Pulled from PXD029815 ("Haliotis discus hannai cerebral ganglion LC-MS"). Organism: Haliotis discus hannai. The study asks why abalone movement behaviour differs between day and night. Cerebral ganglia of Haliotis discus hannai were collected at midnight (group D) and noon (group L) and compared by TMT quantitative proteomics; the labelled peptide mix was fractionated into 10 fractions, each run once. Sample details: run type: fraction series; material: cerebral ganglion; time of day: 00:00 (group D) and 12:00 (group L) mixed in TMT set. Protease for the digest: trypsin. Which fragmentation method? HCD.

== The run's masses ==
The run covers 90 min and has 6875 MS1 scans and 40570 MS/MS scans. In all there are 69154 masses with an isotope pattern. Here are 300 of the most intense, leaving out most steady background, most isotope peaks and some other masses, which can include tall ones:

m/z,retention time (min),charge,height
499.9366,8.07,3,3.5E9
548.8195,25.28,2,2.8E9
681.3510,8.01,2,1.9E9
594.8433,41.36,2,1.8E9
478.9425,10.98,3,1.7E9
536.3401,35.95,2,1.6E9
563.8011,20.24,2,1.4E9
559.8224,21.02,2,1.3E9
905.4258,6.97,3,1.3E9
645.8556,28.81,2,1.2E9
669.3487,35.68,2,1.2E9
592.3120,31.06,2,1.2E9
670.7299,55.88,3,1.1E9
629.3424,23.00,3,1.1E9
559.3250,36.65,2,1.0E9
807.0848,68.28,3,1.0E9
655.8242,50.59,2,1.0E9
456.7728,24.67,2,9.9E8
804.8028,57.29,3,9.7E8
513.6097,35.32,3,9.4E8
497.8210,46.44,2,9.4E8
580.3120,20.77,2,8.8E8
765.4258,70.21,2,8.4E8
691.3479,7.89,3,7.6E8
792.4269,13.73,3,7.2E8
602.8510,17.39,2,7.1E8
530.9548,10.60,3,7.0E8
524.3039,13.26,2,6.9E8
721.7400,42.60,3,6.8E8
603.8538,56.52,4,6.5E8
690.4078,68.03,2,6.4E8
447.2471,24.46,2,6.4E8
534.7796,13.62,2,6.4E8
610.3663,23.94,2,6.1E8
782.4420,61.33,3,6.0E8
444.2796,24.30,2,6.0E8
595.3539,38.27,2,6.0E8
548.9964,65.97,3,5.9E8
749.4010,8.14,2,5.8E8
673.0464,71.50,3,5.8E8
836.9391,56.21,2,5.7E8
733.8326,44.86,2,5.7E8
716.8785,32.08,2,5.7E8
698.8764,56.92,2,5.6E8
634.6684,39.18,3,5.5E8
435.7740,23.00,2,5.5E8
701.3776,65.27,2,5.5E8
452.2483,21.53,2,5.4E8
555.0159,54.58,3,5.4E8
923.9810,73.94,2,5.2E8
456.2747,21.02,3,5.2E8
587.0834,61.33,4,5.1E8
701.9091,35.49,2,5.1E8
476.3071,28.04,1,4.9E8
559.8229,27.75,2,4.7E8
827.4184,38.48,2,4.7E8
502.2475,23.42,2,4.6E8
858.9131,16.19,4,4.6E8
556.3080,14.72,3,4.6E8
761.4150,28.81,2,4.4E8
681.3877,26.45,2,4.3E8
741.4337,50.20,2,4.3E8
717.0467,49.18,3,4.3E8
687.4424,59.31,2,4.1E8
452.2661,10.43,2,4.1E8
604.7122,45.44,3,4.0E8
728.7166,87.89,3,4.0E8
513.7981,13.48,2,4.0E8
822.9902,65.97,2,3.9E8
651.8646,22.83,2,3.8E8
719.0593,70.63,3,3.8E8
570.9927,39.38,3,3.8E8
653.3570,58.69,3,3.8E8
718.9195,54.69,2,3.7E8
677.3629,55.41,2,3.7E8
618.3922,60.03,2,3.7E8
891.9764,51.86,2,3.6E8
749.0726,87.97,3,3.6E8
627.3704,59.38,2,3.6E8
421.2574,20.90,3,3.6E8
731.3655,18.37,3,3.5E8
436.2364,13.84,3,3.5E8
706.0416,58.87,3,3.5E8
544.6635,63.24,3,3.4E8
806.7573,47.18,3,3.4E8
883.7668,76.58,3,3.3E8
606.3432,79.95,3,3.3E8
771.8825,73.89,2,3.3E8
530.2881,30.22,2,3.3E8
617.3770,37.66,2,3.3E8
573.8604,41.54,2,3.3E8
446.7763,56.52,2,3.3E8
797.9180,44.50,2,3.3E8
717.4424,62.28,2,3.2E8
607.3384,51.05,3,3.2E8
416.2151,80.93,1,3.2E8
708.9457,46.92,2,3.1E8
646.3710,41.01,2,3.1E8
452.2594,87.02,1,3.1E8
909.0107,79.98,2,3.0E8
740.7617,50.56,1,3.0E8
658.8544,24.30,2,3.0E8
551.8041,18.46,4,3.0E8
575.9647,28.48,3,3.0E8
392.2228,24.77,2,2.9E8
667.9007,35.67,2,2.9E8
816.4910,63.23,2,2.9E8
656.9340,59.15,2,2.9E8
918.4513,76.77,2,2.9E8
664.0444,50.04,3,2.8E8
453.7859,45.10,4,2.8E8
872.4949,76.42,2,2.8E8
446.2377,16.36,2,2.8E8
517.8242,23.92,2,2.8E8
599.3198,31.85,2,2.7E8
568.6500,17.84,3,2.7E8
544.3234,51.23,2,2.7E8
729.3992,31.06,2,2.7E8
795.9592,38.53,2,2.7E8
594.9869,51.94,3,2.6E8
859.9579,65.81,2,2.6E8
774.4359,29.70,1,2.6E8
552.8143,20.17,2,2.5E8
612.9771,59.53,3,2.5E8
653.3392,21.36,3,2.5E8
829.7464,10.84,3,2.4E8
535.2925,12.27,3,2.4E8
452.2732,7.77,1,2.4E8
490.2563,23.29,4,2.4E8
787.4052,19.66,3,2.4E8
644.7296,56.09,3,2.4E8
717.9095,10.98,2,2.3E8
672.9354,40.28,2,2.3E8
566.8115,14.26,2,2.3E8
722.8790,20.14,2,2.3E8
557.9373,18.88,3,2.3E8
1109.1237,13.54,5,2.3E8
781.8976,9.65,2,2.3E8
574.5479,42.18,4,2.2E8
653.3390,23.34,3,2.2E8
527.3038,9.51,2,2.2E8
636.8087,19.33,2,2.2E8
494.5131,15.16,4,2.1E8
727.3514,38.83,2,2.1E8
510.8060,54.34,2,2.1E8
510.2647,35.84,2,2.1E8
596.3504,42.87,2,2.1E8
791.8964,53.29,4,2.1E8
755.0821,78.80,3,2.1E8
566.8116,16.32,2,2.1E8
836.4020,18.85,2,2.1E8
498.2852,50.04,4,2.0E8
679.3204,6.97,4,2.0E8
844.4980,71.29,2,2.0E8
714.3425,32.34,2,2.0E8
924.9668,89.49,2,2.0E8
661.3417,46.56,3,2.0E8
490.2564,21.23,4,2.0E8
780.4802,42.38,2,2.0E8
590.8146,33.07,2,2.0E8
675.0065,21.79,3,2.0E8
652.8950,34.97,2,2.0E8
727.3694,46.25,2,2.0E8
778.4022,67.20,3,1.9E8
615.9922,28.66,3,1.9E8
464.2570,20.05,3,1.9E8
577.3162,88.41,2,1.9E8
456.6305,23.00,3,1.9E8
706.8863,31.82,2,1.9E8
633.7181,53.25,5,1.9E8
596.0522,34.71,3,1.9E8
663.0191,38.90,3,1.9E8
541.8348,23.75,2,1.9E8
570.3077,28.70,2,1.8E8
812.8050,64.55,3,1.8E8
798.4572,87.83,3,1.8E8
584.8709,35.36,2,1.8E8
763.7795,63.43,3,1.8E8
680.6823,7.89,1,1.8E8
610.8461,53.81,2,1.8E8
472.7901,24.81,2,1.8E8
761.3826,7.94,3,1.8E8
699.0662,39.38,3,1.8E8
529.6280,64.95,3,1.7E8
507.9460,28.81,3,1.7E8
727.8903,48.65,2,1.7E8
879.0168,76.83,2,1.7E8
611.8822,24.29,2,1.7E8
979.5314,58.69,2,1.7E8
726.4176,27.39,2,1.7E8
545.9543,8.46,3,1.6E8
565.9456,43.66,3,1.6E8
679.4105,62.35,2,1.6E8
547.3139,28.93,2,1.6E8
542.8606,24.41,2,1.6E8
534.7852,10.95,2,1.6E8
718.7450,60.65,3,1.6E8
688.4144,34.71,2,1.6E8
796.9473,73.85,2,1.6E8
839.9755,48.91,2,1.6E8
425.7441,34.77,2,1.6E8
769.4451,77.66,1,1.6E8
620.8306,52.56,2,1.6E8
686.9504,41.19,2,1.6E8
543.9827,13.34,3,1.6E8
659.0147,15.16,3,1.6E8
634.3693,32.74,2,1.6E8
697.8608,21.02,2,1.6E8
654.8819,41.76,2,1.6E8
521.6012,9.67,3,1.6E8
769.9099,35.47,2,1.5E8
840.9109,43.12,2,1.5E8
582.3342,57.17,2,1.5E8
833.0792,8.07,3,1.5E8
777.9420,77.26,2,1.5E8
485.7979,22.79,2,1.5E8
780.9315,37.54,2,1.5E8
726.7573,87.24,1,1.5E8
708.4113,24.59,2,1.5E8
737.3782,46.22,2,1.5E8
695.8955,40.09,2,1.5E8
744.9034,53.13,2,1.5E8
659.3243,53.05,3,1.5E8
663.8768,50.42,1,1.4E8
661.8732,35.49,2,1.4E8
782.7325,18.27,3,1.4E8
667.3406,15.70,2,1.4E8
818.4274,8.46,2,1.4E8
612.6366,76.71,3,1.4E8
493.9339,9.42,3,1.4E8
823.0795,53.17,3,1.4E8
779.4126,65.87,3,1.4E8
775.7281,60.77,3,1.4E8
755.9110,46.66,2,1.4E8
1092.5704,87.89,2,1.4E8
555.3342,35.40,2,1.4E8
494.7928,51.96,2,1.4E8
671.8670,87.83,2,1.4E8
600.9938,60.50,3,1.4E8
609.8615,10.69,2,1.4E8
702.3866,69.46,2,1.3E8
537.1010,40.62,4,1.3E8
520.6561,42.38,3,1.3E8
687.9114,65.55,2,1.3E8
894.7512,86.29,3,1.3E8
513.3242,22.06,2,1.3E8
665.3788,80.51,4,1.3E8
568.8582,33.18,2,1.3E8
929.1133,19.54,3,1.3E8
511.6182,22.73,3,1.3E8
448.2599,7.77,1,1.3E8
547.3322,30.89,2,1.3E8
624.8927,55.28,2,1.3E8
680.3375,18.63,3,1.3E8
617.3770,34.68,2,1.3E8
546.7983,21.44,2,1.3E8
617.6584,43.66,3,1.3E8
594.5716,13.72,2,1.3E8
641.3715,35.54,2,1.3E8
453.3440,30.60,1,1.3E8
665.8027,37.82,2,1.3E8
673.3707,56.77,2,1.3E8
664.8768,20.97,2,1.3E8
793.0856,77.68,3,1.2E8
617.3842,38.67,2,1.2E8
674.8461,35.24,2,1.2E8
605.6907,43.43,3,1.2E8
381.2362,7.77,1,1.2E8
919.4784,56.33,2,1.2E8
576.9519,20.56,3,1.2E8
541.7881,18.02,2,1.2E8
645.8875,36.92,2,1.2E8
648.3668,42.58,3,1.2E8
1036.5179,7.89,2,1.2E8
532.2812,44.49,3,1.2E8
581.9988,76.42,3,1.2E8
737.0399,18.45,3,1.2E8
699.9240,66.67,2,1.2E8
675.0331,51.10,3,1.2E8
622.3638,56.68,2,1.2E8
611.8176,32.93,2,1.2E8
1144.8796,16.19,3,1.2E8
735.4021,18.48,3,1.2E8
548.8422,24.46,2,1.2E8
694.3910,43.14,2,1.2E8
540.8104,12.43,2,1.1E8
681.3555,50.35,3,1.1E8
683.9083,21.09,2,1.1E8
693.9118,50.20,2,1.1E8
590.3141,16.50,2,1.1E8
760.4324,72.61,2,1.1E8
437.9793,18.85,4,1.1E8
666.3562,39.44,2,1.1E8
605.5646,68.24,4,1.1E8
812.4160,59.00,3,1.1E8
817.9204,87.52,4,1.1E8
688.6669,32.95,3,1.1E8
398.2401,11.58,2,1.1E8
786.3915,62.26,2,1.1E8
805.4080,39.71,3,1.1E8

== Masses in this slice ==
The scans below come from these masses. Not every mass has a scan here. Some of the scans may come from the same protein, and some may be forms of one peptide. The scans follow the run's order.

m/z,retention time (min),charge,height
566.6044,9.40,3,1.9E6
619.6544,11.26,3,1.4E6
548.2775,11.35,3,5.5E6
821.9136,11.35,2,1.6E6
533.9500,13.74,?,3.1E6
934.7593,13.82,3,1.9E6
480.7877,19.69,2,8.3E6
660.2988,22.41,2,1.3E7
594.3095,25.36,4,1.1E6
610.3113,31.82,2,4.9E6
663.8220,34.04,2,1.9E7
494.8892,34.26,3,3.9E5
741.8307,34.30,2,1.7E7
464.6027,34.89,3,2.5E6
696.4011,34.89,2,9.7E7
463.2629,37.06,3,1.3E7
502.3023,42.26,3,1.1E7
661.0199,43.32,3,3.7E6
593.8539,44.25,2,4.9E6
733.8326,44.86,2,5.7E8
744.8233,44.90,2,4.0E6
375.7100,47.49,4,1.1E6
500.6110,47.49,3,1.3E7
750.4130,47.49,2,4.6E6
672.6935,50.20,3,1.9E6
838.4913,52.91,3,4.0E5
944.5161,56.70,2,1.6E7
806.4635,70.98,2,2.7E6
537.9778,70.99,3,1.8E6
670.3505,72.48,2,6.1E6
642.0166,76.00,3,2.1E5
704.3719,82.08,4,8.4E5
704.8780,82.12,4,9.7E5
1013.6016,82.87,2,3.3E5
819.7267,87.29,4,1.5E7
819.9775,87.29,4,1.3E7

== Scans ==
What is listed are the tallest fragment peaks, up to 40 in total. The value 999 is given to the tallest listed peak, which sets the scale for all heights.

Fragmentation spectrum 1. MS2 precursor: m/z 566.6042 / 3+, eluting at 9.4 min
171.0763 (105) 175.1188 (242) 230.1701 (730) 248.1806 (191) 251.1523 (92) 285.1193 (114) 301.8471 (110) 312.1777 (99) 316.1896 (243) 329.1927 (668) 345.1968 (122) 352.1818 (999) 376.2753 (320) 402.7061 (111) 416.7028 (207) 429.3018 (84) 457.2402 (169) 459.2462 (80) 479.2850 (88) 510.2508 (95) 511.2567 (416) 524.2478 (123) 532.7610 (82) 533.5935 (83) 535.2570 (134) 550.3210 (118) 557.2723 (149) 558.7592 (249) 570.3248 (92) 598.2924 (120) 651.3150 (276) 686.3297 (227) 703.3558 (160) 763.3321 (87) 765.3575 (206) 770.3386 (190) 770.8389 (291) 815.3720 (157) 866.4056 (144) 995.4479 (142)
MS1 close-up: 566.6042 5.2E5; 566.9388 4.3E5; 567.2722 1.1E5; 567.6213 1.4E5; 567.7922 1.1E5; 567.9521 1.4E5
Assignment: none found

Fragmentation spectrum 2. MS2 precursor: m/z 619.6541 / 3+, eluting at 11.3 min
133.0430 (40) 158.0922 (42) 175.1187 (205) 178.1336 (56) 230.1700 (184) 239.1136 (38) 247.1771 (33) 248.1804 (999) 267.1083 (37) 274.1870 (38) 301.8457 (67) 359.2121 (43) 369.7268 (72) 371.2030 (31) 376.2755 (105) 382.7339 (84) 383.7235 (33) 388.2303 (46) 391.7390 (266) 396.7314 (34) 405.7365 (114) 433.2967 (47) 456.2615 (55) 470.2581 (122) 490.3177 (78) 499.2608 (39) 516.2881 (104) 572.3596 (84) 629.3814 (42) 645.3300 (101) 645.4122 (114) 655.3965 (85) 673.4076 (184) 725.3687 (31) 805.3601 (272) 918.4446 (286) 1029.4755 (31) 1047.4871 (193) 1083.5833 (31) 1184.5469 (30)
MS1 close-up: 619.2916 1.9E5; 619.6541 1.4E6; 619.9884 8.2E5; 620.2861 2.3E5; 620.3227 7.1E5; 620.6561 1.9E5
Assignment: (+229.16)-ITAGTHELC(+57.02)EQNVR
Confidence in the match: 99%
Fragment assignments:
- imm(C(cam)), 133.0430
- y1-NH3, 158.0922
- y1, 175.1187
- tag ion, 230.1700
- internal TH, 239.1136
- internal HE, 267.1083
- y2, 274.1870
- y3-NH3, 371.2030
- y3, 388.2303
- b6-H2O^2, 396.7314
- b6^2, 405.7365
- b7^2, 470.2581
- y4-NH3, 499.2608
- y4, 516.2881
- b4, 572.3596
- y5, 645.3300
- a5, 645.4122
- b5-H2O, 655.3965
- b5, 673.4076
- y6, 805.3601
- y7, 918.4446
- y8-H2O, 1029.4755
- y8, 1047.4871
- y9, 1184.5469

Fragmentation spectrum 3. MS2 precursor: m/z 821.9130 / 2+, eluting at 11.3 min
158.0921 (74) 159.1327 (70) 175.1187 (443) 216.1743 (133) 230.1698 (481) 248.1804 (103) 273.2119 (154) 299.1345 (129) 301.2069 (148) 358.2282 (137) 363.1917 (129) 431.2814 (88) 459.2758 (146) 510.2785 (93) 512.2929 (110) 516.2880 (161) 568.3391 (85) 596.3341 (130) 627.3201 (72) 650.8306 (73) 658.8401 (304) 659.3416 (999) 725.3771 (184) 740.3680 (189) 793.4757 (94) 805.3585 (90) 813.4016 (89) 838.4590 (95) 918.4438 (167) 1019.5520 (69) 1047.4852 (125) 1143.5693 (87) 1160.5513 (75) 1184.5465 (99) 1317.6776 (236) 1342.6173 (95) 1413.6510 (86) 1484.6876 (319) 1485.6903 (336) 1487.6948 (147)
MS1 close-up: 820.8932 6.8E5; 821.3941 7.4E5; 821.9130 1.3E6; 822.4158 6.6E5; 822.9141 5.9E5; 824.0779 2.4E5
Relative to scan 2, this peptide measures about 214.13 Da lighter. Recurring here: scan 2's y1, y4, y6, y7, y8 and y9. Moved by the same mass: scan 2's b4 to 358.2282 (b2 here), b5 to 459.2758 (b3 here).
Assignment: (+229.16)-AGTHELC(+57.02)EQNVR
Confidence in the match: 99%
Fragment assignments:
- y1-NH3, 158.0921
- y1, 175.1187
- tag ion, 230.1698
- a1, 273.2119
- b1, 301.2069
- b2, 358.2282
- a3, 431.2814
- b3, 459.2758
- y4, 516.2880
- a4, 568.3391
- b4, 596.3341
- y5-H2O, 627.3201
- b5, 725.3771
- y6, 805.3585
- precursor-NH3^2, 813.4016
- b6, 838.4590
- y7, 918.4438
- y8, 1047.4852
- y9, 1184.5465
- y11, 1342.6173

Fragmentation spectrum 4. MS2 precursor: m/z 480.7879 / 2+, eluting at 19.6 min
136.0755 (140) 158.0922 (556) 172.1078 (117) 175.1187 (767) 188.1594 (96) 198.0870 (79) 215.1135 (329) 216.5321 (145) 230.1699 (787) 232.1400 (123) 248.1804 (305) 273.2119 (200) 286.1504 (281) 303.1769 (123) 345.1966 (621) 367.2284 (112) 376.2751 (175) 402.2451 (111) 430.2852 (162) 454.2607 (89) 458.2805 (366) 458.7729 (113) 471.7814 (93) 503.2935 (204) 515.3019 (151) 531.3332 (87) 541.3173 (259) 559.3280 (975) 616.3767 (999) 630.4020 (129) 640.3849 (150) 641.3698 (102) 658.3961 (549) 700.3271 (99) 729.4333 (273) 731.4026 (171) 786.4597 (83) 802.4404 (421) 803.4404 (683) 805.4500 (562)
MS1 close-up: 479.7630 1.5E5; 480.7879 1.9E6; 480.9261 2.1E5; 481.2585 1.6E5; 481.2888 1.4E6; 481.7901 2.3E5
Assignment: (+229.16)-DLASLGR
Confidence in the match: 75%
Fragment assignments:
- y1-NH3, 158.0922
- y1, 175.1187
- y2-NH3, 215.1135
- tag ion, 230.1699
- y2, 232.1400
- b1, 345.1966
- a2, 430.2852
- b2, 458.2805
- precursor-H2O^2, 471.7814
- y5, 503.2935
- y6, 616.3767
- b5, 729.4333
- b6, 786.4597

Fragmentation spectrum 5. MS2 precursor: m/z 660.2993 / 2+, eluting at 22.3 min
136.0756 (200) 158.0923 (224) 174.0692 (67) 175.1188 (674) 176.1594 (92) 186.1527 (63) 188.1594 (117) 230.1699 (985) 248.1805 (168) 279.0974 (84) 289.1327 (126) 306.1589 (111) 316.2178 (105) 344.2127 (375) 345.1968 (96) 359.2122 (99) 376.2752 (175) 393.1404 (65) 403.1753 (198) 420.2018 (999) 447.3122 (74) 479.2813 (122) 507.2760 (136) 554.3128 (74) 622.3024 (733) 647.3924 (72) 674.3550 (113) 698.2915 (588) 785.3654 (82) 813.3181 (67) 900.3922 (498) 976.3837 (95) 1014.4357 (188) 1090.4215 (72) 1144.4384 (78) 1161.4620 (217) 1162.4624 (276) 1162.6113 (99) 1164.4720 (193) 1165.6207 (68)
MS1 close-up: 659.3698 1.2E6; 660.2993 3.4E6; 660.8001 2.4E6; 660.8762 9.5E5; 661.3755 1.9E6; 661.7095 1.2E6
Assignment: (+229.16)-NYDYDNMR
Confidence in the match: 99%
Fragment assignments:
- imm(Y), 136.0756
- y1-NH3, 158.0923
- y1, 175.1188
- tag ion, 230.1699
- internal YD, 279.0974
- y2-NH3, 289.1327
- y2, 306.1589
- a1, 316.2178
- b1, 344.2127
- internal YDN, 393.1404
- y3-NH3, 403.1753
- y3, 420.2018
- a2, 479.2813
- b2, 507.2760
- b3, 622.3024
- y5, 698.2915
- b4, 785.3654
- y6, 813.3181
- b5, 900.3922
- y7, 976.3837
- b6, 1014.4357

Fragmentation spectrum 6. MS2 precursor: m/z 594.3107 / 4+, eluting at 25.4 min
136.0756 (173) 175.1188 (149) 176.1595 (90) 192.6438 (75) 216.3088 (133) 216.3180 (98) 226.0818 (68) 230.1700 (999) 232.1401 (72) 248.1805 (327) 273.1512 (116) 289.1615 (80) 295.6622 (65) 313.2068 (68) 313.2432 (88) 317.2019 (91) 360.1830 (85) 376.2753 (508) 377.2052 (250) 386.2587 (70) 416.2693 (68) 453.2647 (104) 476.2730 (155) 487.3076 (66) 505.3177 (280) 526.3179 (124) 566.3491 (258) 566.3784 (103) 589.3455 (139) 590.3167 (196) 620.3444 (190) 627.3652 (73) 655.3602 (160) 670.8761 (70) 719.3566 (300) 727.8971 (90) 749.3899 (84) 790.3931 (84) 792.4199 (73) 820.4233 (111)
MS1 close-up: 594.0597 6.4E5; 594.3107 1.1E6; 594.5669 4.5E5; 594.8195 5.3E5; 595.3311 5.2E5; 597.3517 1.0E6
Assignment: (+229.16)-M(+15.99)VNEAENYK(+229.16)AEDEK(+229.16) as its M+1 isotope
Confidence in the match: 99%
Fragment assignments:
- imm(Y), 136.0756
- tag ion, 230.1700
- y1, 376.2753
- b1, 377.2052
- b2, 476.2730
- y2-H2O, 487.3076
- y2, 505.3177
- b3-CH4SO, 526.3179
- y6^2, 589.3455
- b3, 590.3167
- y3, 620.3444
- b4-CH4SO, 655.3602
- y7^2, 670.8761
- b4, 719.3566
- y8^2, 727.8971
- y4, 749.3899
- b5, 790.3931
- y9^2, 792.4199
- y5, 820.4233

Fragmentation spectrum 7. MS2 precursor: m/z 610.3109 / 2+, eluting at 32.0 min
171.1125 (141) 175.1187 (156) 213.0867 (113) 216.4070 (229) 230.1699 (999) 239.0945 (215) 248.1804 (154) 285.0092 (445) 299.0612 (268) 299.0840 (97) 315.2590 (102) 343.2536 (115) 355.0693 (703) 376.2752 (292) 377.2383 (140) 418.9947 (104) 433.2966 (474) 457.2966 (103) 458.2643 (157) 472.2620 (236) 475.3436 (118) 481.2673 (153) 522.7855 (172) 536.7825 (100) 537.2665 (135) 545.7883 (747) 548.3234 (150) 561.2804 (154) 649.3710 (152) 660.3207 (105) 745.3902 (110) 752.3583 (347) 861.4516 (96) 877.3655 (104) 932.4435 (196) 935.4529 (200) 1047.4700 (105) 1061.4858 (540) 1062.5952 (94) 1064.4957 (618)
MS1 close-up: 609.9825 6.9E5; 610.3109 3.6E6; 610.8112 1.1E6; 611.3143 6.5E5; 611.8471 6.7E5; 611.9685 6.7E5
Assignment: no peptide assigned

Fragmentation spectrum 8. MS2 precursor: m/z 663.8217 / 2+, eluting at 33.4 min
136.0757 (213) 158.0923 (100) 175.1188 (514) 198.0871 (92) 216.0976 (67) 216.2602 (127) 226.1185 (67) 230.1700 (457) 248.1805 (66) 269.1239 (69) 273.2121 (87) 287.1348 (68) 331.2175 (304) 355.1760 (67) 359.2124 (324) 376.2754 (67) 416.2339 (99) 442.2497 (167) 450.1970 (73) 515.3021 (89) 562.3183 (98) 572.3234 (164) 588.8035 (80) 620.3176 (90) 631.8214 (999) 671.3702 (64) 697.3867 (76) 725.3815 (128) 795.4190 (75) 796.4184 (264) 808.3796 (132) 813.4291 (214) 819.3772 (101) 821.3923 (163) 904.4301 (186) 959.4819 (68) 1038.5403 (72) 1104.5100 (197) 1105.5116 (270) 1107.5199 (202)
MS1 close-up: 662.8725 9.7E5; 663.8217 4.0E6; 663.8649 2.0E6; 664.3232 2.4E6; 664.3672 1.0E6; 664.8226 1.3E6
Assignment: (+229.16)-EM(+15.99)PWAYER
Confidence in the match: 90%
Fragment assignments:
- imm(Y), 136.0757
- y1-NH3, 158.0923
- y1, 175.1188
- tag ion, 230.1700
- y2-NH3, 287.1348
- a1, 331.2175
- internal PWA, 355.1760
- b1, 359.2124
- b2-CH4SO, 442.2497
- y3-NH3, 450.1970
- precursor-CH4SO^2, 631.8214
- b4-CH4SO, 725.3815
- b5-CH4SO, 796.4184
- y6, 821.3923
- y7-CH4SO, 904.4301
- b6-CH4SO, 959.4819

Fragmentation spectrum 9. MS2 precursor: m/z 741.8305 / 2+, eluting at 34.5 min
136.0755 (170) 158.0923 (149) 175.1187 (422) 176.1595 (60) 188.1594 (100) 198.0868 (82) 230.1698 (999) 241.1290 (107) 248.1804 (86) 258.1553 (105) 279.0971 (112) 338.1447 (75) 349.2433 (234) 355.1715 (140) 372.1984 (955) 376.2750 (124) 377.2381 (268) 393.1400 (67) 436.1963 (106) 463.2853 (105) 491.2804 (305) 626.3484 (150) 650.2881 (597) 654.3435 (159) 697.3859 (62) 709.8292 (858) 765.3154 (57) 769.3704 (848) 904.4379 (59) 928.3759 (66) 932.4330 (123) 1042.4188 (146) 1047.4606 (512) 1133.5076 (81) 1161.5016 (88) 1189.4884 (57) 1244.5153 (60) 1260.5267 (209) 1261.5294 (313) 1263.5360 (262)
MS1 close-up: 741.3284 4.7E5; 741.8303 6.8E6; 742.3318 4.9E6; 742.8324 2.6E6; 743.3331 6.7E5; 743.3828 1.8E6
Assignment: (+229.16)-FNYDYDNM(+15.99)R
Confidence in the match: 99%
Fragment assignments:
- imm(Y), 136.0755
- y1-NH3, 158.0923
- y1, 175.1187
- tag ion, 230.1698
- y2-CH4SO, 258.1553
- a1, 349.2433
- y3-CH4SO, 372.1984
- b1, 377.2381
- internal NYD, 393.1400
- y3, 436.1963
- a2, 463.2853
- b2, 491.2804
- a3, 626.3484
- y5-CH4SO, 650.2881
- b3, 654.3435
- precursor-CH4SO^2, 709.8292
- y6-CH4SO, 765.3154
- b4, 769.3704
- a5, 904.4379
- y7-CH4SO, 928.3759
- b5, 932.4330
- y8-CH4SO, 1042.4188
- b6, 1047.4606
- a7, 1133.5076
- b7, 1161.5016

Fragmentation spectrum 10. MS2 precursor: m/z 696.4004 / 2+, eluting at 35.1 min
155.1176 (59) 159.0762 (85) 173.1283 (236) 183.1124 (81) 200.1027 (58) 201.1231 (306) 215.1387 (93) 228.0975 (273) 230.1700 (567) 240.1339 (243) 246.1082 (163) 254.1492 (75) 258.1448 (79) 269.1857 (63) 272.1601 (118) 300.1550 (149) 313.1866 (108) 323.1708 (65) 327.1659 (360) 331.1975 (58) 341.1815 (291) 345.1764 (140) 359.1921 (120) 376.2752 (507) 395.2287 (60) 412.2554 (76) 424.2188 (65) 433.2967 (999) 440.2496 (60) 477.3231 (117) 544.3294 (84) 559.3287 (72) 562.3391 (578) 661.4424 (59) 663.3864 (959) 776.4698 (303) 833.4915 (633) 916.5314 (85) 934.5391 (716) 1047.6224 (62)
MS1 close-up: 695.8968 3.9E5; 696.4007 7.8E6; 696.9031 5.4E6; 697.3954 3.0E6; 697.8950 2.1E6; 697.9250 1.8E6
Assignment: VTGSITGLTEGK(+229.16)
Confidence in the match: 99%
Fragment assignments:
- internal TG, 159.0762
- a2, 173.1283
- b2-H2O, 183.1124
- b2, 201.1231
- internal IT, 215.1387
- internal TGS-H2O, 228.0975
- tag ion, 230.1700
- b3-H2O, 240.1339
- internal TGS, 246.1082
- internal ITG-H2O, 254.1492
- b3, 258.1448
- internal ITG, 272.1601
- b4-H2O, 327.1659
- b4, 345.1764
- internal TGSI, 359.1921
- y1, 376.2752
- y2, 433.2967
- b5-H2O, 440.2496
- y3-H2O, 544.3294
- y3, 562.3391
- y4, 663.3864
- y5, 776.4698
- y6, 833.4915
- y7-H2O, 916.5314
- y7, 934.5391
- y8, 1047.6224

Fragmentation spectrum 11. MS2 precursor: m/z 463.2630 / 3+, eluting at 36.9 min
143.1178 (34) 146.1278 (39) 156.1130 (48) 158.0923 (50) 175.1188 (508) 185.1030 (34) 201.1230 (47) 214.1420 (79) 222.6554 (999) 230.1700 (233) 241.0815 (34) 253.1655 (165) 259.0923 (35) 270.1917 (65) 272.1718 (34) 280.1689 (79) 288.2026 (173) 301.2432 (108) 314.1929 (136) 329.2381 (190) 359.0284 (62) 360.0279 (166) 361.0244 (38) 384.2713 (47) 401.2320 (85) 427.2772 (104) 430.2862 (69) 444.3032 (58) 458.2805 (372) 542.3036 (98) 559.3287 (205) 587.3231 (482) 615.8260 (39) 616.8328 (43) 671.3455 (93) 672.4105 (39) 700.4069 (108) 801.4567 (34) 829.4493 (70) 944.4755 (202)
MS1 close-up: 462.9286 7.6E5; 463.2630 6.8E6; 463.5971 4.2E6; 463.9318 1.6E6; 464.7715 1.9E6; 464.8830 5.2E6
Assignment: no peptide assigned

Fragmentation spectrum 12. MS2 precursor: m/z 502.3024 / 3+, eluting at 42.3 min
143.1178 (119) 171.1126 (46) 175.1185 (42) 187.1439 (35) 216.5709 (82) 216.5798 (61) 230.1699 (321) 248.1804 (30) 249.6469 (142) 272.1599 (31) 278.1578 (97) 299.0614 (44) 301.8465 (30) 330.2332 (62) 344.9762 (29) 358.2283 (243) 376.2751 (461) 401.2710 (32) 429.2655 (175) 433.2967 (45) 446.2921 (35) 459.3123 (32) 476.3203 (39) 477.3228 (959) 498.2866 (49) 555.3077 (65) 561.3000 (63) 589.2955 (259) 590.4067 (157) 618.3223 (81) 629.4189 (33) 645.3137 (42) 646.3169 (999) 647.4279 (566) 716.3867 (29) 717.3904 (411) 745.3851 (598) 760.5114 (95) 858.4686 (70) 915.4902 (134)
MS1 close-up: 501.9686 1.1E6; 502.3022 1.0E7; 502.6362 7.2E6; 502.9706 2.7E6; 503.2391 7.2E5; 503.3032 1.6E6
Assignment: (+229.16)-QAC(+57.02)GVIGITK(+229.16)
Confidence in the match: 99%
Fragment assignments:
- internal IG-CO, 143.1178
- internal IG, 171.1126
- tag ion, 230.1699
- internal GIT, 272.1599
- a1, 330.2332
- b1, 358.2283
- y1, 376.2751
- a2, 401.2710
- b2, 429.2655
- y2-H2O, 459.3123
- y2, 477.3228
- a3, 561.3000
- b3, 589.2955
- y3, 590.4067
- a4, 618.3223
- y4-H2O, 629.4189
- b4, 646.3169
- y4, 647.4279
- a5, 717.3904
- b5, 745.3851
- y5, 760.5114
- b6, 858.4686
- b7, 915.4902

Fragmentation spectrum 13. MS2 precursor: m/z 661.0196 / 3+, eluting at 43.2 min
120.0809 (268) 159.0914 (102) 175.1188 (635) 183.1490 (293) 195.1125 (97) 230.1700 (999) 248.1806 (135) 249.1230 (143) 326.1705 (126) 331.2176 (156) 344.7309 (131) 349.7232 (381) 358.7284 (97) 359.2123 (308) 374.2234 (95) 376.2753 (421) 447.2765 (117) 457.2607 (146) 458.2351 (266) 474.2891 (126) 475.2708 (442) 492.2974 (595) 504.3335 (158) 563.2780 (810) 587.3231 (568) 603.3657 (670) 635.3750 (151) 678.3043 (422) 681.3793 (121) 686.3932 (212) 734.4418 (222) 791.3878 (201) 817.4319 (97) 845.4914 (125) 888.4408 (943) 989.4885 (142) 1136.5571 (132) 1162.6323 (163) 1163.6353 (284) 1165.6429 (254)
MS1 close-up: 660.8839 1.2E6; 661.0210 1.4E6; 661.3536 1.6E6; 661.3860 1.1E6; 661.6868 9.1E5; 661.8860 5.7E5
Assignment: SGTK(+229.16)IEFTPIDSSVDR
Confidence in the match: 99%
Fragment assignments:
- imm(F), 120.0809
- y1, 175.1188
- y3^2, 195.1125
- tag ion, 230.1700
- internal FT, 249.1230
- internal PID, 326.1705
- b5-H2O^2, 349.7232
- b5^2, 358.7284
- y4-H2O, 458.2351
- y5, 563.2780
- b9-NH3^2, 587.3231
- b4, 603.3657
- y6, 678.3043
- y7, 791.3878
- b6, 845.4914
- y8, 888.4408
- y9, 989.4885
- y10, 1136.5571

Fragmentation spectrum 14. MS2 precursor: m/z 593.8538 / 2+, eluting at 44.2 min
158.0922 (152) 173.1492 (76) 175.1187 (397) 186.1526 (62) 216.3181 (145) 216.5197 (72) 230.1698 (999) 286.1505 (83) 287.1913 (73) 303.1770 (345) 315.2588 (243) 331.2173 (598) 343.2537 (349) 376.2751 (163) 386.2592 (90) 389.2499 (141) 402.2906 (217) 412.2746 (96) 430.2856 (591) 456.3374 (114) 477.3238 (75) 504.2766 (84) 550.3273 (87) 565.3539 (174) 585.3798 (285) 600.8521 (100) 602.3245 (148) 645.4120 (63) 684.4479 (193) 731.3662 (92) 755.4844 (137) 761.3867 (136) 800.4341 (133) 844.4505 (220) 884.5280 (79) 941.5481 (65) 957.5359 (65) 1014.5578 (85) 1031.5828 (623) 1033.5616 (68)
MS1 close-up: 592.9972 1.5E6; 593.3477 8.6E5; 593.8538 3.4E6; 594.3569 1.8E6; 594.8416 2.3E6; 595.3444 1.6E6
Assignment: (+229.16)-IIEVAEGAR
Confidence in the match: 99%
Fragment assignments:
- y1-NH3, 158.0922
- y1, 175.1187
- tag ion, 230.1698
- y3-NH3, 286.1505
- y3, 303.1770
- a1, 315.2588
- b1, 343.2537
- b2, 456.3374
- b3, 585.3798
- y6, 602.3245
- b4, 684.4479
- y7, 731.3662
- b5, 755.4844
- y8, 844.4505
- b6, 884.5280
- b7, 941.5481

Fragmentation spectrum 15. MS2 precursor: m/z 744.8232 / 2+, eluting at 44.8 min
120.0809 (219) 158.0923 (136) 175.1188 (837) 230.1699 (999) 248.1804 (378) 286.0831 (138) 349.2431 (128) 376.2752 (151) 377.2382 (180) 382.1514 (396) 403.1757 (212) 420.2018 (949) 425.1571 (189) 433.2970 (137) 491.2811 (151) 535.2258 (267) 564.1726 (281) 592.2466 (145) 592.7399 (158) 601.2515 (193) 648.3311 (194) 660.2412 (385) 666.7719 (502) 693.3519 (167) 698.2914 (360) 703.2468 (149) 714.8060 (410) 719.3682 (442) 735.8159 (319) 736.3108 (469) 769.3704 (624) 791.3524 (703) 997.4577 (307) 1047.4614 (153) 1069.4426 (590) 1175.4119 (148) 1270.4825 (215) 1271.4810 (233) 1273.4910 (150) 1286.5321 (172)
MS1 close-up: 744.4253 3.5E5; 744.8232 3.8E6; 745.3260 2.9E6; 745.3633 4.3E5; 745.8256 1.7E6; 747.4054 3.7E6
Compared with scan 9, this peptide measures about 5.99 Da heavier. Shared peaks include that scan's b1, b2 and y1.
Assignment: (+229.16)-FNYDYDNMR with a sodium ion in place of a proton (+21.982 Da) (unlocalised)
Confidence in the match: 90%
Fragment assignments:
- imm(F), 120.0809
- y1-NH3, 158.0923
- y1, 175.1188
- tag ion, 230.1699
- a1, 349.2431
- b1, 377.2382
- y3-NH3, 403.1757
- y3, 420.2018
- b2, 491.2811
- y4, 535.2258
- y5, 698.2914
- precursor-H2O^2, 735.8159
- precursor-NH3^2, 736.3108
- b4, 791.3524
- b6, 1069.4426

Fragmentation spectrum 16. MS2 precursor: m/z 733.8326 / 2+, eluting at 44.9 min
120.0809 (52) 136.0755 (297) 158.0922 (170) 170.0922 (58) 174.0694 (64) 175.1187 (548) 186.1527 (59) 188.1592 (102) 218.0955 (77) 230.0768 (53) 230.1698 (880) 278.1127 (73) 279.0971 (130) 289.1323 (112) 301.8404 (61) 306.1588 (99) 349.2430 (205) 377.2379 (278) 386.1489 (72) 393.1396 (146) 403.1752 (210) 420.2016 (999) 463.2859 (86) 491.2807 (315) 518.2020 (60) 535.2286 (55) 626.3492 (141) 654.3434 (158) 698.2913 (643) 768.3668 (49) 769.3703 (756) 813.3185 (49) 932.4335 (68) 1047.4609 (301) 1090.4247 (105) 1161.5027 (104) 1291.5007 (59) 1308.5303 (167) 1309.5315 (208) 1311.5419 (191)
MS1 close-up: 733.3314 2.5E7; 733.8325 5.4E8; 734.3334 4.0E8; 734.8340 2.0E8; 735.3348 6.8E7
Relative to scan 9, the neutral mass is about 16.00 Da lighter. Shared peaks include that scan's b1, b2, b3, b4, b5, b6, b7 and y1. Moved by the same mass: that scan's y3 to 420.2016.
Assignment: (+229.16)-FNYDYDNMR
Confidence in the match: 99%
Fragment assignments:
- imm(F), 120.0809
- imm(Y), 136.0755
- y1-NH3, 158.0922
- y1, 175.1187
- internal DN, 230.0768
- tag ion, 230.1698
- internal NY, 278.1127
- internal YD, 279.0971
- y2-NH3, 289.1323
- y2, 306.1588
- a1, 349.2430
- b1, 377.2379
- internal NYD, 393.1396
- y3-NH3, 403.1752
- y3, 420.2016
- a2, 463.2859
- b2, 491.2807
- y4-NH3, 518.2020
- y4, 535.2286
- a3, 626.3492
- b3, 654.3434
- y5, 698.2913
- b4, 769.3703
- y6, 813.3185
- b5, 932.4335
- b6, 1047.4609
- y8, 1090.4247
- b7, 1161.5027

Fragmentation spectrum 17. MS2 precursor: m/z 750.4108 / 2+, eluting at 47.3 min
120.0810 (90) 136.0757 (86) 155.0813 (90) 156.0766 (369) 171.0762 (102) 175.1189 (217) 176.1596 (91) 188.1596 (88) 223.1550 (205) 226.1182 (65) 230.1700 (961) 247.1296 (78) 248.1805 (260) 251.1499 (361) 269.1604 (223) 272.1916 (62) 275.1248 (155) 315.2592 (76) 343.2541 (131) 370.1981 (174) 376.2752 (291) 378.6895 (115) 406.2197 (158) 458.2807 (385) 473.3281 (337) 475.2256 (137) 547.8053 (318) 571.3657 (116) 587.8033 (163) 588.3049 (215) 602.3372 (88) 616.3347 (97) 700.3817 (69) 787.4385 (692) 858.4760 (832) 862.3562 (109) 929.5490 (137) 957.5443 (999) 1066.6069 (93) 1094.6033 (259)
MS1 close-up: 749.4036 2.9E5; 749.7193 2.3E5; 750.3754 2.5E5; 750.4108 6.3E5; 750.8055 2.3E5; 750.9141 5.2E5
Assignment: (+229.16)-LDITDAVHHLH
Confidence in the match: 99%
Fragment assignments:
- y1, 156.0766
- tag ion, 230.1700
- internal HH-CO, 247.1296
- y2-H2O, 251.1499
- y2, 269.1604
- internal HH, 275.1248
- a1, 315.2592
- b1, 343.2541
- y3, 406.2197
- b2, 458.2807
- b8^2, 547.8053
- b3, 571.3657
- b9^2, 616.3347
- b5, 787.4385
- b6, 858.4760
- a7, 929.5490
- b7, 957.5443
- a8, 1066.6069
- b8, 1094.6033

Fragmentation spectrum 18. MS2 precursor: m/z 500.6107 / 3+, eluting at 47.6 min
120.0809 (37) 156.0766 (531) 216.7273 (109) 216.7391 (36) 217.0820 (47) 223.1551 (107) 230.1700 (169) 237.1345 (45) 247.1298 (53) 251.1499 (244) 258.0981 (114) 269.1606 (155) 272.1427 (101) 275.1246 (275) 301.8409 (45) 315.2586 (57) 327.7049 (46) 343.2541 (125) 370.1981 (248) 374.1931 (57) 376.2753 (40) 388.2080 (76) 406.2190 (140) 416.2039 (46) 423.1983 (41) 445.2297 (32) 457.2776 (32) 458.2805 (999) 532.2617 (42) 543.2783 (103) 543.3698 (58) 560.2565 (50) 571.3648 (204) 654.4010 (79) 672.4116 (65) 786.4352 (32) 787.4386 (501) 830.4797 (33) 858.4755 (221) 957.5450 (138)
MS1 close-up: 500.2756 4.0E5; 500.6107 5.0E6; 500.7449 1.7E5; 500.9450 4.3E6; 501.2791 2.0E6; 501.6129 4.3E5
The same neutral mass as scan 17, in a different charge state and at about the same time. Recurring here: scan 17's b2, b3, b5, b6, b7, y1, y2 and y3.
Assignment: (+229.16)-LDITDAVHHLH
Confidence in the match: 99%
Fragment assignments:
- y1, 156.0766
- internal TD, 217.0820
- tag ion, 230.1700
- internal VH, 237.1345
- internal HH-CO, 247.1298
- y2-H2O, 251.1499
- y2, 269.1606
- y4^2, 272.1427
- internal HH, 275.1246
- a1, 315.2586
- b1, 343.2541
- internal VHH, 374.1931
- y3-H2O, 388.2080
- y3, 406.2190
- internal DAVH, 423.1983
- internal AVHH, 445.2297
- b2, 458.2805
- y4, 543.2783
- a3, 543.3698
- b3, 571.3648
- b4-H2O, 654.4010
- b4, 672.4116
- b5, 787.4386
- a6, 830.4797
- b6, 858.4755
- b7, 957.5450

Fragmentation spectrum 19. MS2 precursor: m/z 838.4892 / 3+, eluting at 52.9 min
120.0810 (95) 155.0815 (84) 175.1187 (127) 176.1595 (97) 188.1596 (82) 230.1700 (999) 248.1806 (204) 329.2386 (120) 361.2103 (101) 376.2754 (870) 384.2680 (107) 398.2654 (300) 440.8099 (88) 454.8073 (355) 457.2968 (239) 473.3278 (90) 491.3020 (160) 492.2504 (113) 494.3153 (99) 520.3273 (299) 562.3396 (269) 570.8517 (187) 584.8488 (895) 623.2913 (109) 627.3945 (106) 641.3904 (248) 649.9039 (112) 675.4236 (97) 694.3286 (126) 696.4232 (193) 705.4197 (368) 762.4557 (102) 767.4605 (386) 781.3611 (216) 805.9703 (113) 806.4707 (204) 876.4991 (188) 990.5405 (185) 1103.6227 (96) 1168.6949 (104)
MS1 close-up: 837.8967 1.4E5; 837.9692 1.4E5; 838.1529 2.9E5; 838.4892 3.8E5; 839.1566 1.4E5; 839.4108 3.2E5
Assignment: (+229.16)-K(+229.16)AHLMEIQLNGGSIADK(+229.16) as its M+1 isotope
Confidence in the match: 99%
Fragment assignments:
- tag ion, 230.1700
- y1, 376.2754
- b3^2, 398.2654
- b4^2, 454.8073
- y2, 491.3020
- b5^2, 520.3273
- y3, 562.3396
- b6^2, 584.8488
- b7^2, 641.3904
- y4, 675.4236
- b8^2, 705.4197
- y5, 762.4557
- y7, 876.4991
- y8, 990.5405
- y9, 1103.6227
- b6, 1168.6949

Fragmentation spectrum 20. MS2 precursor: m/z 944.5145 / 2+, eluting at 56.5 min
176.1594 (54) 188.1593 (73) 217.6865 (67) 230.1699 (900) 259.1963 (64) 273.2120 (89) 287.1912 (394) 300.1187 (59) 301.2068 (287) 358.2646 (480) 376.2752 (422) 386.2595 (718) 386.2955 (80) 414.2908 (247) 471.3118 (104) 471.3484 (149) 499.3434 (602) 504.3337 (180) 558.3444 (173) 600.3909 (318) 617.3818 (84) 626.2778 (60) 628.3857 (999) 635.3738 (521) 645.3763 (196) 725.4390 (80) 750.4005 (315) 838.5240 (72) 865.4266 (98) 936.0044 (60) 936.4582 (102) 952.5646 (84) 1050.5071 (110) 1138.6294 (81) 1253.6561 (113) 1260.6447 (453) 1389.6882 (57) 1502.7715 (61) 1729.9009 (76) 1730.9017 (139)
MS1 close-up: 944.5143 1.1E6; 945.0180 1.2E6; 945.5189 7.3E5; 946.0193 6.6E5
Assignment: (+229.16)-VGLEPEDEEEK(+229.16)R
Confidence in the match: 30%
Fragment assignments:
- tag ion, 230.1699
- a2, 358.2646
- b2, 386.2595
- a3, 471.3484
- b3, 499.3434
- a4, 600.3909
- b4, 628.3857
- b5, 725.4390

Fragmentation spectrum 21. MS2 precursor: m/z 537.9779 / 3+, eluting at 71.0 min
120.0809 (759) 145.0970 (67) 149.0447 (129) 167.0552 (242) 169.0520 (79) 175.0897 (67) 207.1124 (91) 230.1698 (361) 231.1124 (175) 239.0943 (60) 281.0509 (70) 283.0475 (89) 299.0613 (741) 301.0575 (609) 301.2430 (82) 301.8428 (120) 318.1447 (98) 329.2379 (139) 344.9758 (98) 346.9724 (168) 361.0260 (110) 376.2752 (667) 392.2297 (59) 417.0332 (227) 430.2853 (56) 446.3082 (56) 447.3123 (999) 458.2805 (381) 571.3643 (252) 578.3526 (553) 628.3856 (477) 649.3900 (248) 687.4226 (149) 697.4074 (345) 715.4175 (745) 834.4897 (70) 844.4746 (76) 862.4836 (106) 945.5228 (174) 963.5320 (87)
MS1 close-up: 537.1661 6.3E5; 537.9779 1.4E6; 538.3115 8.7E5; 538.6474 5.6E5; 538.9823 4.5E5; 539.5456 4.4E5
Assignment: (+229.16)-VELGSFTAMAK(+229.16)
Confidence in the match: 99%
Fragment assignments:
- imm(F), 120.0809
- tag ion, 230.1698
- a1, 301.2430
- b1, 329.2379
- y1, 376.2752
- a2, 430.2853
- y2, 447.3123
- b2, 458.2805
- b3, 571.3643
- y3, 578.3526
- b4, 628.3856
- y4, 649.3900
- a5, 687.4226
- b5-H2O, 697.4074
- b5, 715.4175
- a6, 834.4897
- b6-H2O, 844.4746
- b6, 862.4836
- b7-H2O, 945.5228
- b7, 963.5320

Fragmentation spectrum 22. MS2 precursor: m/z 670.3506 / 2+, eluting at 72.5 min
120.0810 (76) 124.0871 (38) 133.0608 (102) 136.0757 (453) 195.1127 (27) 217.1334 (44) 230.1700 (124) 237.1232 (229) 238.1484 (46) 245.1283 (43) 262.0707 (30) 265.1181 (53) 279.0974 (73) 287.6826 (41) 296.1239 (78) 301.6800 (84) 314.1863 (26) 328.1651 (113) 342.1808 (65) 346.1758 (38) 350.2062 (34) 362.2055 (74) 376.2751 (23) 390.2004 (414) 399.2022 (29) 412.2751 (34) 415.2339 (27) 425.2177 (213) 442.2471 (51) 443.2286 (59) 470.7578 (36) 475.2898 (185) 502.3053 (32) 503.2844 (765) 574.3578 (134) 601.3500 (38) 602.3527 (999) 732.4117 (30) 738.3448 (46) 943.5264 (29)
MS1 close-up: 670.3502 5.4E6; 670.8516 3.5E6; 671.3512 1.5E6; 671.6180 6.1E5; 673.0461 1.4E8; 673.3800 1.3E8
Assignment: (+229.16)-C(+57.02)IVPPFTYN
Confidence in the match: 99%
Fragment assignments:
- imm(F), 120.0810
- y1, 133.0608
- imm(Y), 136.0757
- internal PP, 195.1127
- internal PF-CO, 217.1334
- tag ion, 230.1700
- internal TY-CO, 237.1232
- internal PF, 245.1283
- internal TY, 265.1181
- y2-NH3, 279.0974
- y2, 296.1239
- internal PFT-H2O, 328.1651
- internal PPF, 342.1808
- internal PFT, 346.1758
- a1, 362.2055
- b1, 390.2004
- internal PPFT, 443.2286
- a2, 475.2898
- b2, 503.2844
- a3, 574.3578
- b3, 602.3527
- y6, 738.3448
- b6, 943.5264

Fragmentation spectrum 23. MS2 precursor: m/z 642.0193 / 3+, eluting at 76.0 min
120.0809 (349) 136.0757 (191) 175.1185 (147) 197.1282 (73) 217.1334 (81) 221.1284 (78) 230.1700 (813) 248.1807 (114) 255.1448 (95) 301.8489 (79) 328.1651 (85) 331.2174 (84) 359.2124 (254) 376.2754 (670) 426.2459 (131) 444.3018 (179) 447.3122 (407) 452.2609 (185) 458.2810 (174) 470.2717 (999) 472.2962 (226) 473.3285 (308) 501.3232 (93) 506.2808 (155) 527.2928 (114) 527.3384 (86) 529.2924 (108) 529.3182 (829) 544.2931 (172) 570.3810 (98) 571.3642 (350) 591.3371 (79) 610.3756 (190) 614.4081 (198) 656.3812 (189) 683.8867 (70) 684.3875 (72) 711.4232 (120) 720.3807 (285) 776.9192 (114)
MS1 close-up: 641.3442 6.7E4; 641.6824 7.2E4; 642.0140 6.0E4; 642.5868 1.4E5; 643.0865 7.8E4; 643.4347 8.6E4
Assignment: (+229.16)-TLM(+15.99)EPFTFTYAK(+229.16) as its M+1 isotope
Confidence in the match: 99%
Fragment assignments:
- imm(F), 120.0809
- imm(Y), 136.0757
- tag ion, 230.1700
- b1, 331.2174
- y1, 376.2754
- b2, 444.3018
- y2, 447.3122
- b3-CH4SO, 527.3384
- b3, 591.3371
- y3, 610.3756
- b4-CH4SO, 656.3812
- y4, 711.4232
- b4, 720.3807

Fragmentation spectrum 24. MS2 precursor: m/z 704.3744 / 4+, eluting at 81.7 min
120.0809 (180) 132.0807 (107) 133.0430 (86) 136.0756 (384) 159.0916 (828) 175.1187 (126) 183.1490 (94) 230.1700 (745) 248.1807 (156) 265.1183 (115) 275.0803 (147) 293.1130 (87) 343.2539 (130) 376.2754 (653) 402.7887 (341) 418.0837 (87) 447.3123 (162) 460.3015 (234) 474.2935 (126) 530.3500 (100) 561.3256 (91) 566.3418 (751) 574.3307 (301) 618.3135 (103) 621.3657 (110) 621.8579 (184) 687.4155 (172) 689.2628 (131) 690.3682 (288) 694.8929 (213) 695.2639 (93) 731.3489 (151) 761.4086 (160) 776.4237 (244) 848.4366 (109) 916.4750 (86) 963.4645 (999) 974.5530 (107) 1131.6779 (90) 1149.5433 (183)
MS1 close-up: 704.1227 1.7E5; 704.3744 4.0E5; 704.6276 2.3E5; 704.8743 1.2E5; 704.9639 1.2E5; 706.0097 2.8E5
Assignment: (+229.16)-LMSEASDWLYEQPDDAK(+229.16)K(+229.16) as its M+1 isotope
Confidence in the match: 98%
Fragment assignments:
- imm(Y), 136.0756
- imm(W), 159.0916
- tag ion, 230.1700
- internal YE-CO, 265.1183
- internal YE, 293.1130
- b1, 343.2539
- y1, 376.2754
- y3^2, 402.7887
- y4^2, 460.3015
- b2, 474.2935
- b3, 561.3256
- y6^2, 566.3418
- y7-H2O^2, 621.3657
- y7-NH3^2, 621.8579
- b4, 690.3682
- y8^2, 694.8929
- b5, 761.4086
- y9^2, 776.4237
- b6, 848.4366
- b7, 963.4645
- y6, 1131.6779
- b8, 1149.5433

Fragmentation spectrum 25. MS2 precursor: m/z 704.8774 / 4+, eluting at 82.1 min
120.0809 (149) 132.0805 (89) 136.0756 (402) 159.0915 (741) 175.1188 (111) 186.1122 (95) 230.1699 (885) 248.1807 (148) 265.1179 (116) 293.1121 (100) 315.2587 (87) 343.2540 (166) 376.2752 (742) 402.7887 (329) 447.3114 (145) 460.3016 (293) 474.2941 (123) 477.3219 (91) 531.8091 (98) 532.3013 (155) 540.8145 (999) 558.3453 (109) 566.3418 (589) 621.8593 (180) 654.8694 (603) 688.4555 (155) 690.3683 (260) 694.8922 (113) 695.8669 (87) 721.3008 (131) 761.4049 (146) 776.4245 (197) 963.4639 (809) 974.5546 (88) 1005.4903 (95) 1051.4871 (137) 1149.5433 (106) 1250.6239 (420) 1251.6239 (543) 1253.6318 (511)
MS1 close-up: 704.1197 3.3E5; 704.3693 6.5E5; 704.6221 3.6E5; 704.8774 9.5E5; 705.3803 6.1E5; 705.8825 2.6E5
Assignment: (+229.16)-LMSEASDWLYEQPDDAK(+229.16)K(+229.16) as its M+3 isotope
Confidence in the match: 98%
Fragment assignments:
- imm(Y), 136.0756
- imm(W), 159.0915
- tag ion, 230.1699
- internal YE-CO, 265.1179
- internal YE, 293.1121
- a1, 315.2587
- b1, 343.2540
- y1, 376.2752
- y3^2, 402.7887
- y4^2, 460.3016
- b2, 474.2941
- y6^2, 566.3418
- y7-NH3^2, 621.8593
- b4, 690.3683
- y8^2, 694.8922
- b5, 761.4049
- y9^2, 776.4245
- b7, 963.4639
- b8, 1149.5433

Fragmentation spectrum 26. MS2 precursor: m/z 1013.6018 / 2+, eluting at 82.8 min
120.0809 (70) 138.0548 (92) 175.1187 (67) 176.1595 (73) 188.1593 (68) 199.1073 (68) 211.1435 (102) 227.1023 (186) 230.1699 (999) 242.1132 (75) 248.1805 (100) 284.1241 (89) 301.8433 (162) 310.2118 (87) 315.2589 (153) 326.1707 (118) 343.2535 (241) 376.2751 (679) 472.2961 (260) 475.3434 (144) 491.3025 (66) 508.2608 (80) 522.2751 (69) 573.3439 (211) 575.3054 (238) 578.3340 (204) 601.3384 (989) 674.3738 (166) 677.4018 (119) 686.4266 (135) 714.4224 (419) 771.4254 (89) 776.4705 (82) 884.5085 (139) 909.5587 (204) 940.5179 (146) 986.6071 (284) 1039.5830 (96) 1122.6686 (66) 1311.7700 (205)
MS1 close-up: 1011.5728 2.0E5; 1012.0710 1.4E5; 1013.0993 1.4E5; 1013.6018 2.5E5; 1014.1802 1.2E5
Assignment: (+229.16)-IEEIPEVPLVVSDK(+229.16) as its M+1 isotope
Confidence in the match: 99%
Fragment assignments:
- internal PE-CO, 199.1073
- internal IP, 211.1435
- internal PE, 227.1023
- tag ion, 230.1699
- internal VPL, 310.2118
- a1, 315.2589
- internal PEV, 326.1707
- b1, 343.2535
- y1, 376.2751
- b2, 472.2961
- y2, 491.3025
- a3, 573.3439
- y3, 578.3340
- b3, 601.3384
- y4, 677.4018
- a4, 686.4266
- b4, 714.4224
- y5, 776.4705
- b6, 940.5179
- y7, 986.6071
- b7, 1039.5830
- y10, 1311.7700

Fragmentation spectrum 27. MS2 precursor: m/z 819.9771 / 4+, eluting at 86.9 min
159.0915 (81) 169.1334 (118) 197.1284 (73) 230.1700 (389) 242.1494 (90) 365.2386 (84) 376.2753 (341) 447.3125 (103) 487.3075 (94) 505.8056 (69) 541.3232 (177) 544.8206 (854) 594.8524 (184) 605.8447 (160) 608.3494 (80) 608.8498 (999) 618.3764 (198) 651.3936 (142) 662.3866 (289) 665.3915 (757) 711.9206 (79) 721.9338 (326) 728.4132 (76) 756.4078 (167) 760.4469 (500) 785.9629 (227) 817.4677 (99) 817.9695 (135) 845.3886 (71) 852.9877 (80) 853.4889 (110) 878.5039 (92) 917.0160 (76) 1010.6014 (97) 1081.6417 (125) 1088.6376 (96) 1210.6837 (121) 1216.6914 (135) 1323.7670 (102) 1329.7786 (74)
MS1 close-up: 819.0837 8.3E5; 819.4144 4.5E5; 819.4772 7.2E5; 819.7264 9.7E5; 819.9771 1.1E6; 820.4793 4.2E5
Assignment: (+229.16)-TEITELRRTLQGLEIELQSQLSMK(+229.16) as its M+2 isotope
Confidence in the match: 35%
Fragment assignments:
- tag ion, 230.1700
- y1, 376.2753
- b9^2, 665.3915
- b10^2, 721.9338
- b11^2, 785.9629
- y13^2, 852.9877
- y13^2 13C, 853.4889
- y14^2, 917.0160
- b9, 1329.7786

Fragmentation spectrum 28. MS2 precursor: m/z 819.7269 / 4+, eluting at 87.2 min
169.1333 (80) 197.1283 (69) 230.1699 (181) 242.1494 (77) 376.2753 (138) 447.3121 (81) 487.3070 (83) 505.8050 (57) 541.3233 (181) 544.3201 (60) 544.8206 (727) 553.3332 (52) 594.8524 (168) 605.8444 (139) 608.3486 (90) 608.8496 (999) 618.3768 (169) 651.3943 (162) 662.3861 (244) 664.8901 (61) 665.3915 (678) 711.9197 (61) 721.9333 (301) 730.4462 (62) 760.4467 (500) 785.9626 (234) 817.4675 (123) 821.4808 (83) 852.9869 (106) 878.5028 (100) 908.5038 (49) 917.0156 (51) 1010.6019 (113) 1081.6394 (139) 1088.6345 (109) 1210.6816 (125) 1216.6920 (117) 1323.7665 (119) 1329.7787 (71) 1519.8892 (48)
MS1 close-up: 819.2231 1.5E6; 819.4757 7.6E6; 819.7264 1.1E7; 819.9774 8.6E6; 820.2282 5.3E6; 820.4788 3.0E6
Assignment: (+229.16)-TEITELRRTLQGLEIELQSQLSMK(+229.16) as its M+1 isotope
Confidence in the match: 40%
Fragment assignments:
- tag ion, 230.1699
- y1, 376.2753
- b9^2, 665.3915
- b10^2, 721.9333
- b11^2, 785.9626
- y13^2, 852.9869
- y14-NH3^2, 908.5038
- y14^2, 917.0156
- b9, 1329.7787

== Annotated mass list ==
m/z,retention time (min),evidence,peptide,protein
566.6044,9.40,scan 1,unknown,-
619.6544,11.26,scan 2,(+229.16)-ITAGTHELC(+57.02)EQNVR,Hemocyanin type 1 (A0A7R6RYX0)
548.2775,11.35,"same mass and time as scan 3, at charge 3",(+229.16)-AGTHELC(+57.02)EQNVR,Hemocyanin type 1 (A0A7R6RYX0)
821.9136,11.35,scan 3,(+229.16)-AGTHELC(+57.02)EQNVR,Hemocyanin type 1 (A0A7R6RYX0)
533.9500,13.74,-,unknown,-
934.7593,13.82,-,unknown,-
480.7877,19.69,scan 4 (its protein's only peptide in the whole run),(+229.16)-DLASLGR (uncertain),"GC of Bos taurus, a contaminant, if the peptide is right (rests on one peptide)"
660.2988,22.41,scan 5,(+229.16)-NYDYDNMR,Hemocyanin type 1 (A0A7R6RYX0)
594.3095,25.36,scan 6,(+229.16)-M(+15.99)VNEAENYK(+229.16)AEDEK(+229.16) as its M+1 isotope,Heat shock protein 70 (Q2MJK5)
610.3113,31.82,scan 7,unknown,-
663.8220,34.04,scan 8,(+229.16)-EM(+15.99)PWAYER,Hemocyanin type 1 (A0A7R6RYX0)
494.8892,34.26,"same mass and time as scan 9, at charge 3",(+229.16)-FNYDYDNM(+15.99)R,Hemocyanin type 1 (A0A7R6RYX0)
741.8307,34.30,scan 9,(+229.16)-FNYDYDNM(+15.99)R,Hemocyanin type 1 (A0A7R6RYX0)
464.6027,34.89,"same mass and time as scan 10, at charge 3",VTGSITGLTEGK(+229.16),Superoxide dismutase [Cu-Zn] (A0A5K5D8D9)
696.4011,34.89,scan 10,VTGSITGLTEGK(+229.16),Superoxide dismutase [Cu-Zn] (A0A5K5D8D9)
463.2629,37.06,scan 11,unknown,-
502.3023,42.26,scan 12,(+229.16)-QAC(+57.02)GVIGITK(+229.16),Superoxide dismutase [Cu-Zn] (A0A5K5D8D9)
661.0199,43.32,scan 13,SGTK(+229.16)IEFTPIDSSVDR,Hemocyanin type 1 (A0A7R6RYX0)
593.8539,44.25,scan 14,(+229.16)-IIEVAEGAR,Vitellogenin (A9ZQ48)
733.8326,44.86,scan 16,(+229.16)-FNYDYDNMR,Hemocyanin type 1 (A0A7R6RYX0)
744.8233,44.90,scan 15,"(+229.16)-FNYDYDNMR plus a sodium ion in place of a proton (+21.982 Da), site not determined",Hemocyanin type 1 (A0A7R6RYX0)
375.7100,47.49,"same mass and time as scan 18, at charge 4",(+229.16)-LDITDAVHHLH,Hemocyanin type 1 (A0A7R6RYX0)
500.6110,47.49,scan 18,(+229.16)-LDITDAVHHLH,Hemocyanin type 1 (A0A7R6RYX0)
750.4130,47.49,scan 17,(+229.16)-LDITDAVHHLH,Hemocyanin type 1 (A0A7R6RYX0)
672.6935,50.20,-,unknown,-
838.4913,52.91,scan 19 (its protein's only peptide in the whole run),(+229.16)-K(+229.16)AHLMEIQLNGGSIADK(+229.16) as its M+1 isotope,RPL3 (rests on one peptide)
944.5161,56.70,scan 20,(+229.16)-VGLEPEDEEEK(+229.16)R (only a guess),"Myomodulin prepropeptide (A0A8K1W7W2), if the peptide is right"
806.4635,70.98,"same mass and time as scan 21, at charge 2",(+229.16)-VELGSFTAMAK(+229.16),Hemocyanin type 1 (A0A7R6RYX0)
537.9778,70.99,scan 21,(+229.16)-VELGSFTAMAK(+229.16),Hemocyanin type 1 (A0A7R6RYX0)
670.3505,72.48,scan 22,(+229.16)-C(+57.02)IVPPFTYN,Hemocyanin type 1 (A0A7R6RYX0)
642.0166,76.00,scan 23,(+229.16)-TLM(+15.99)EPFTFTYAK(+229.16) as its M+1 isotope,Vitellogenin (A9ZQ48)
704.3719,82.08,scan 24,(+229.16)-LMSEASDWLYEQPDDAK(+229.16)K(+229.16) as its M+1 isotope,HYOU1
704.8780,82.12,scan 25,(+229.16)-LMSEASDWLYEQPDDAK(+229.16)K(+229.16) as its M+3 isotope,HYOU1
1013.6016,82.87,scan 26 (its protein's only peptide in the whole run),(+229.16)-IEEIPEVPLVVSDK(+229.16) as its M+1 isotope,RPL4 (rests on one peptide)
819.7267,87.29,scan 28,(+229.16)-TEITELRRTLQGLEIELQSQLSMK(+229.16) as its M+1 isotope (only a guess),-
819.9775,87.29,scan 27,(+229.16)-TEITELRRTLQGLEIELQSQLSMK(+229.16) as its M+2 isotope (only a guess),-

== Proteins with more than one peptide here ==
- Scans 2, 3, 5, 8, 9, 13, 15, 16, 17, 18, 21 and 22: 9 peptides of Hemocyanin type 1 (A0A7R6RYX0, Haliotis discus). These scans cover residues 3193-3201, 3265-3272, 3276-3286, 3345-3360, 3363-3382 and 3399-3412 of its 3420 residues.
- Scans 10 and 12: 2 peptides of Superoxide dismutase [Cu-Zn] (A0A5K5D8D9, Haliotis discus). These scans cover residues 32-43 and 145-154 of its 154 residues.
- Scans 14 and 23: 2 peptides of Vitellogenin (Vg, A9ZQ48, Haliotis discus). These scans cover residues 109-120 and 1020-1028 of its 2391 residues.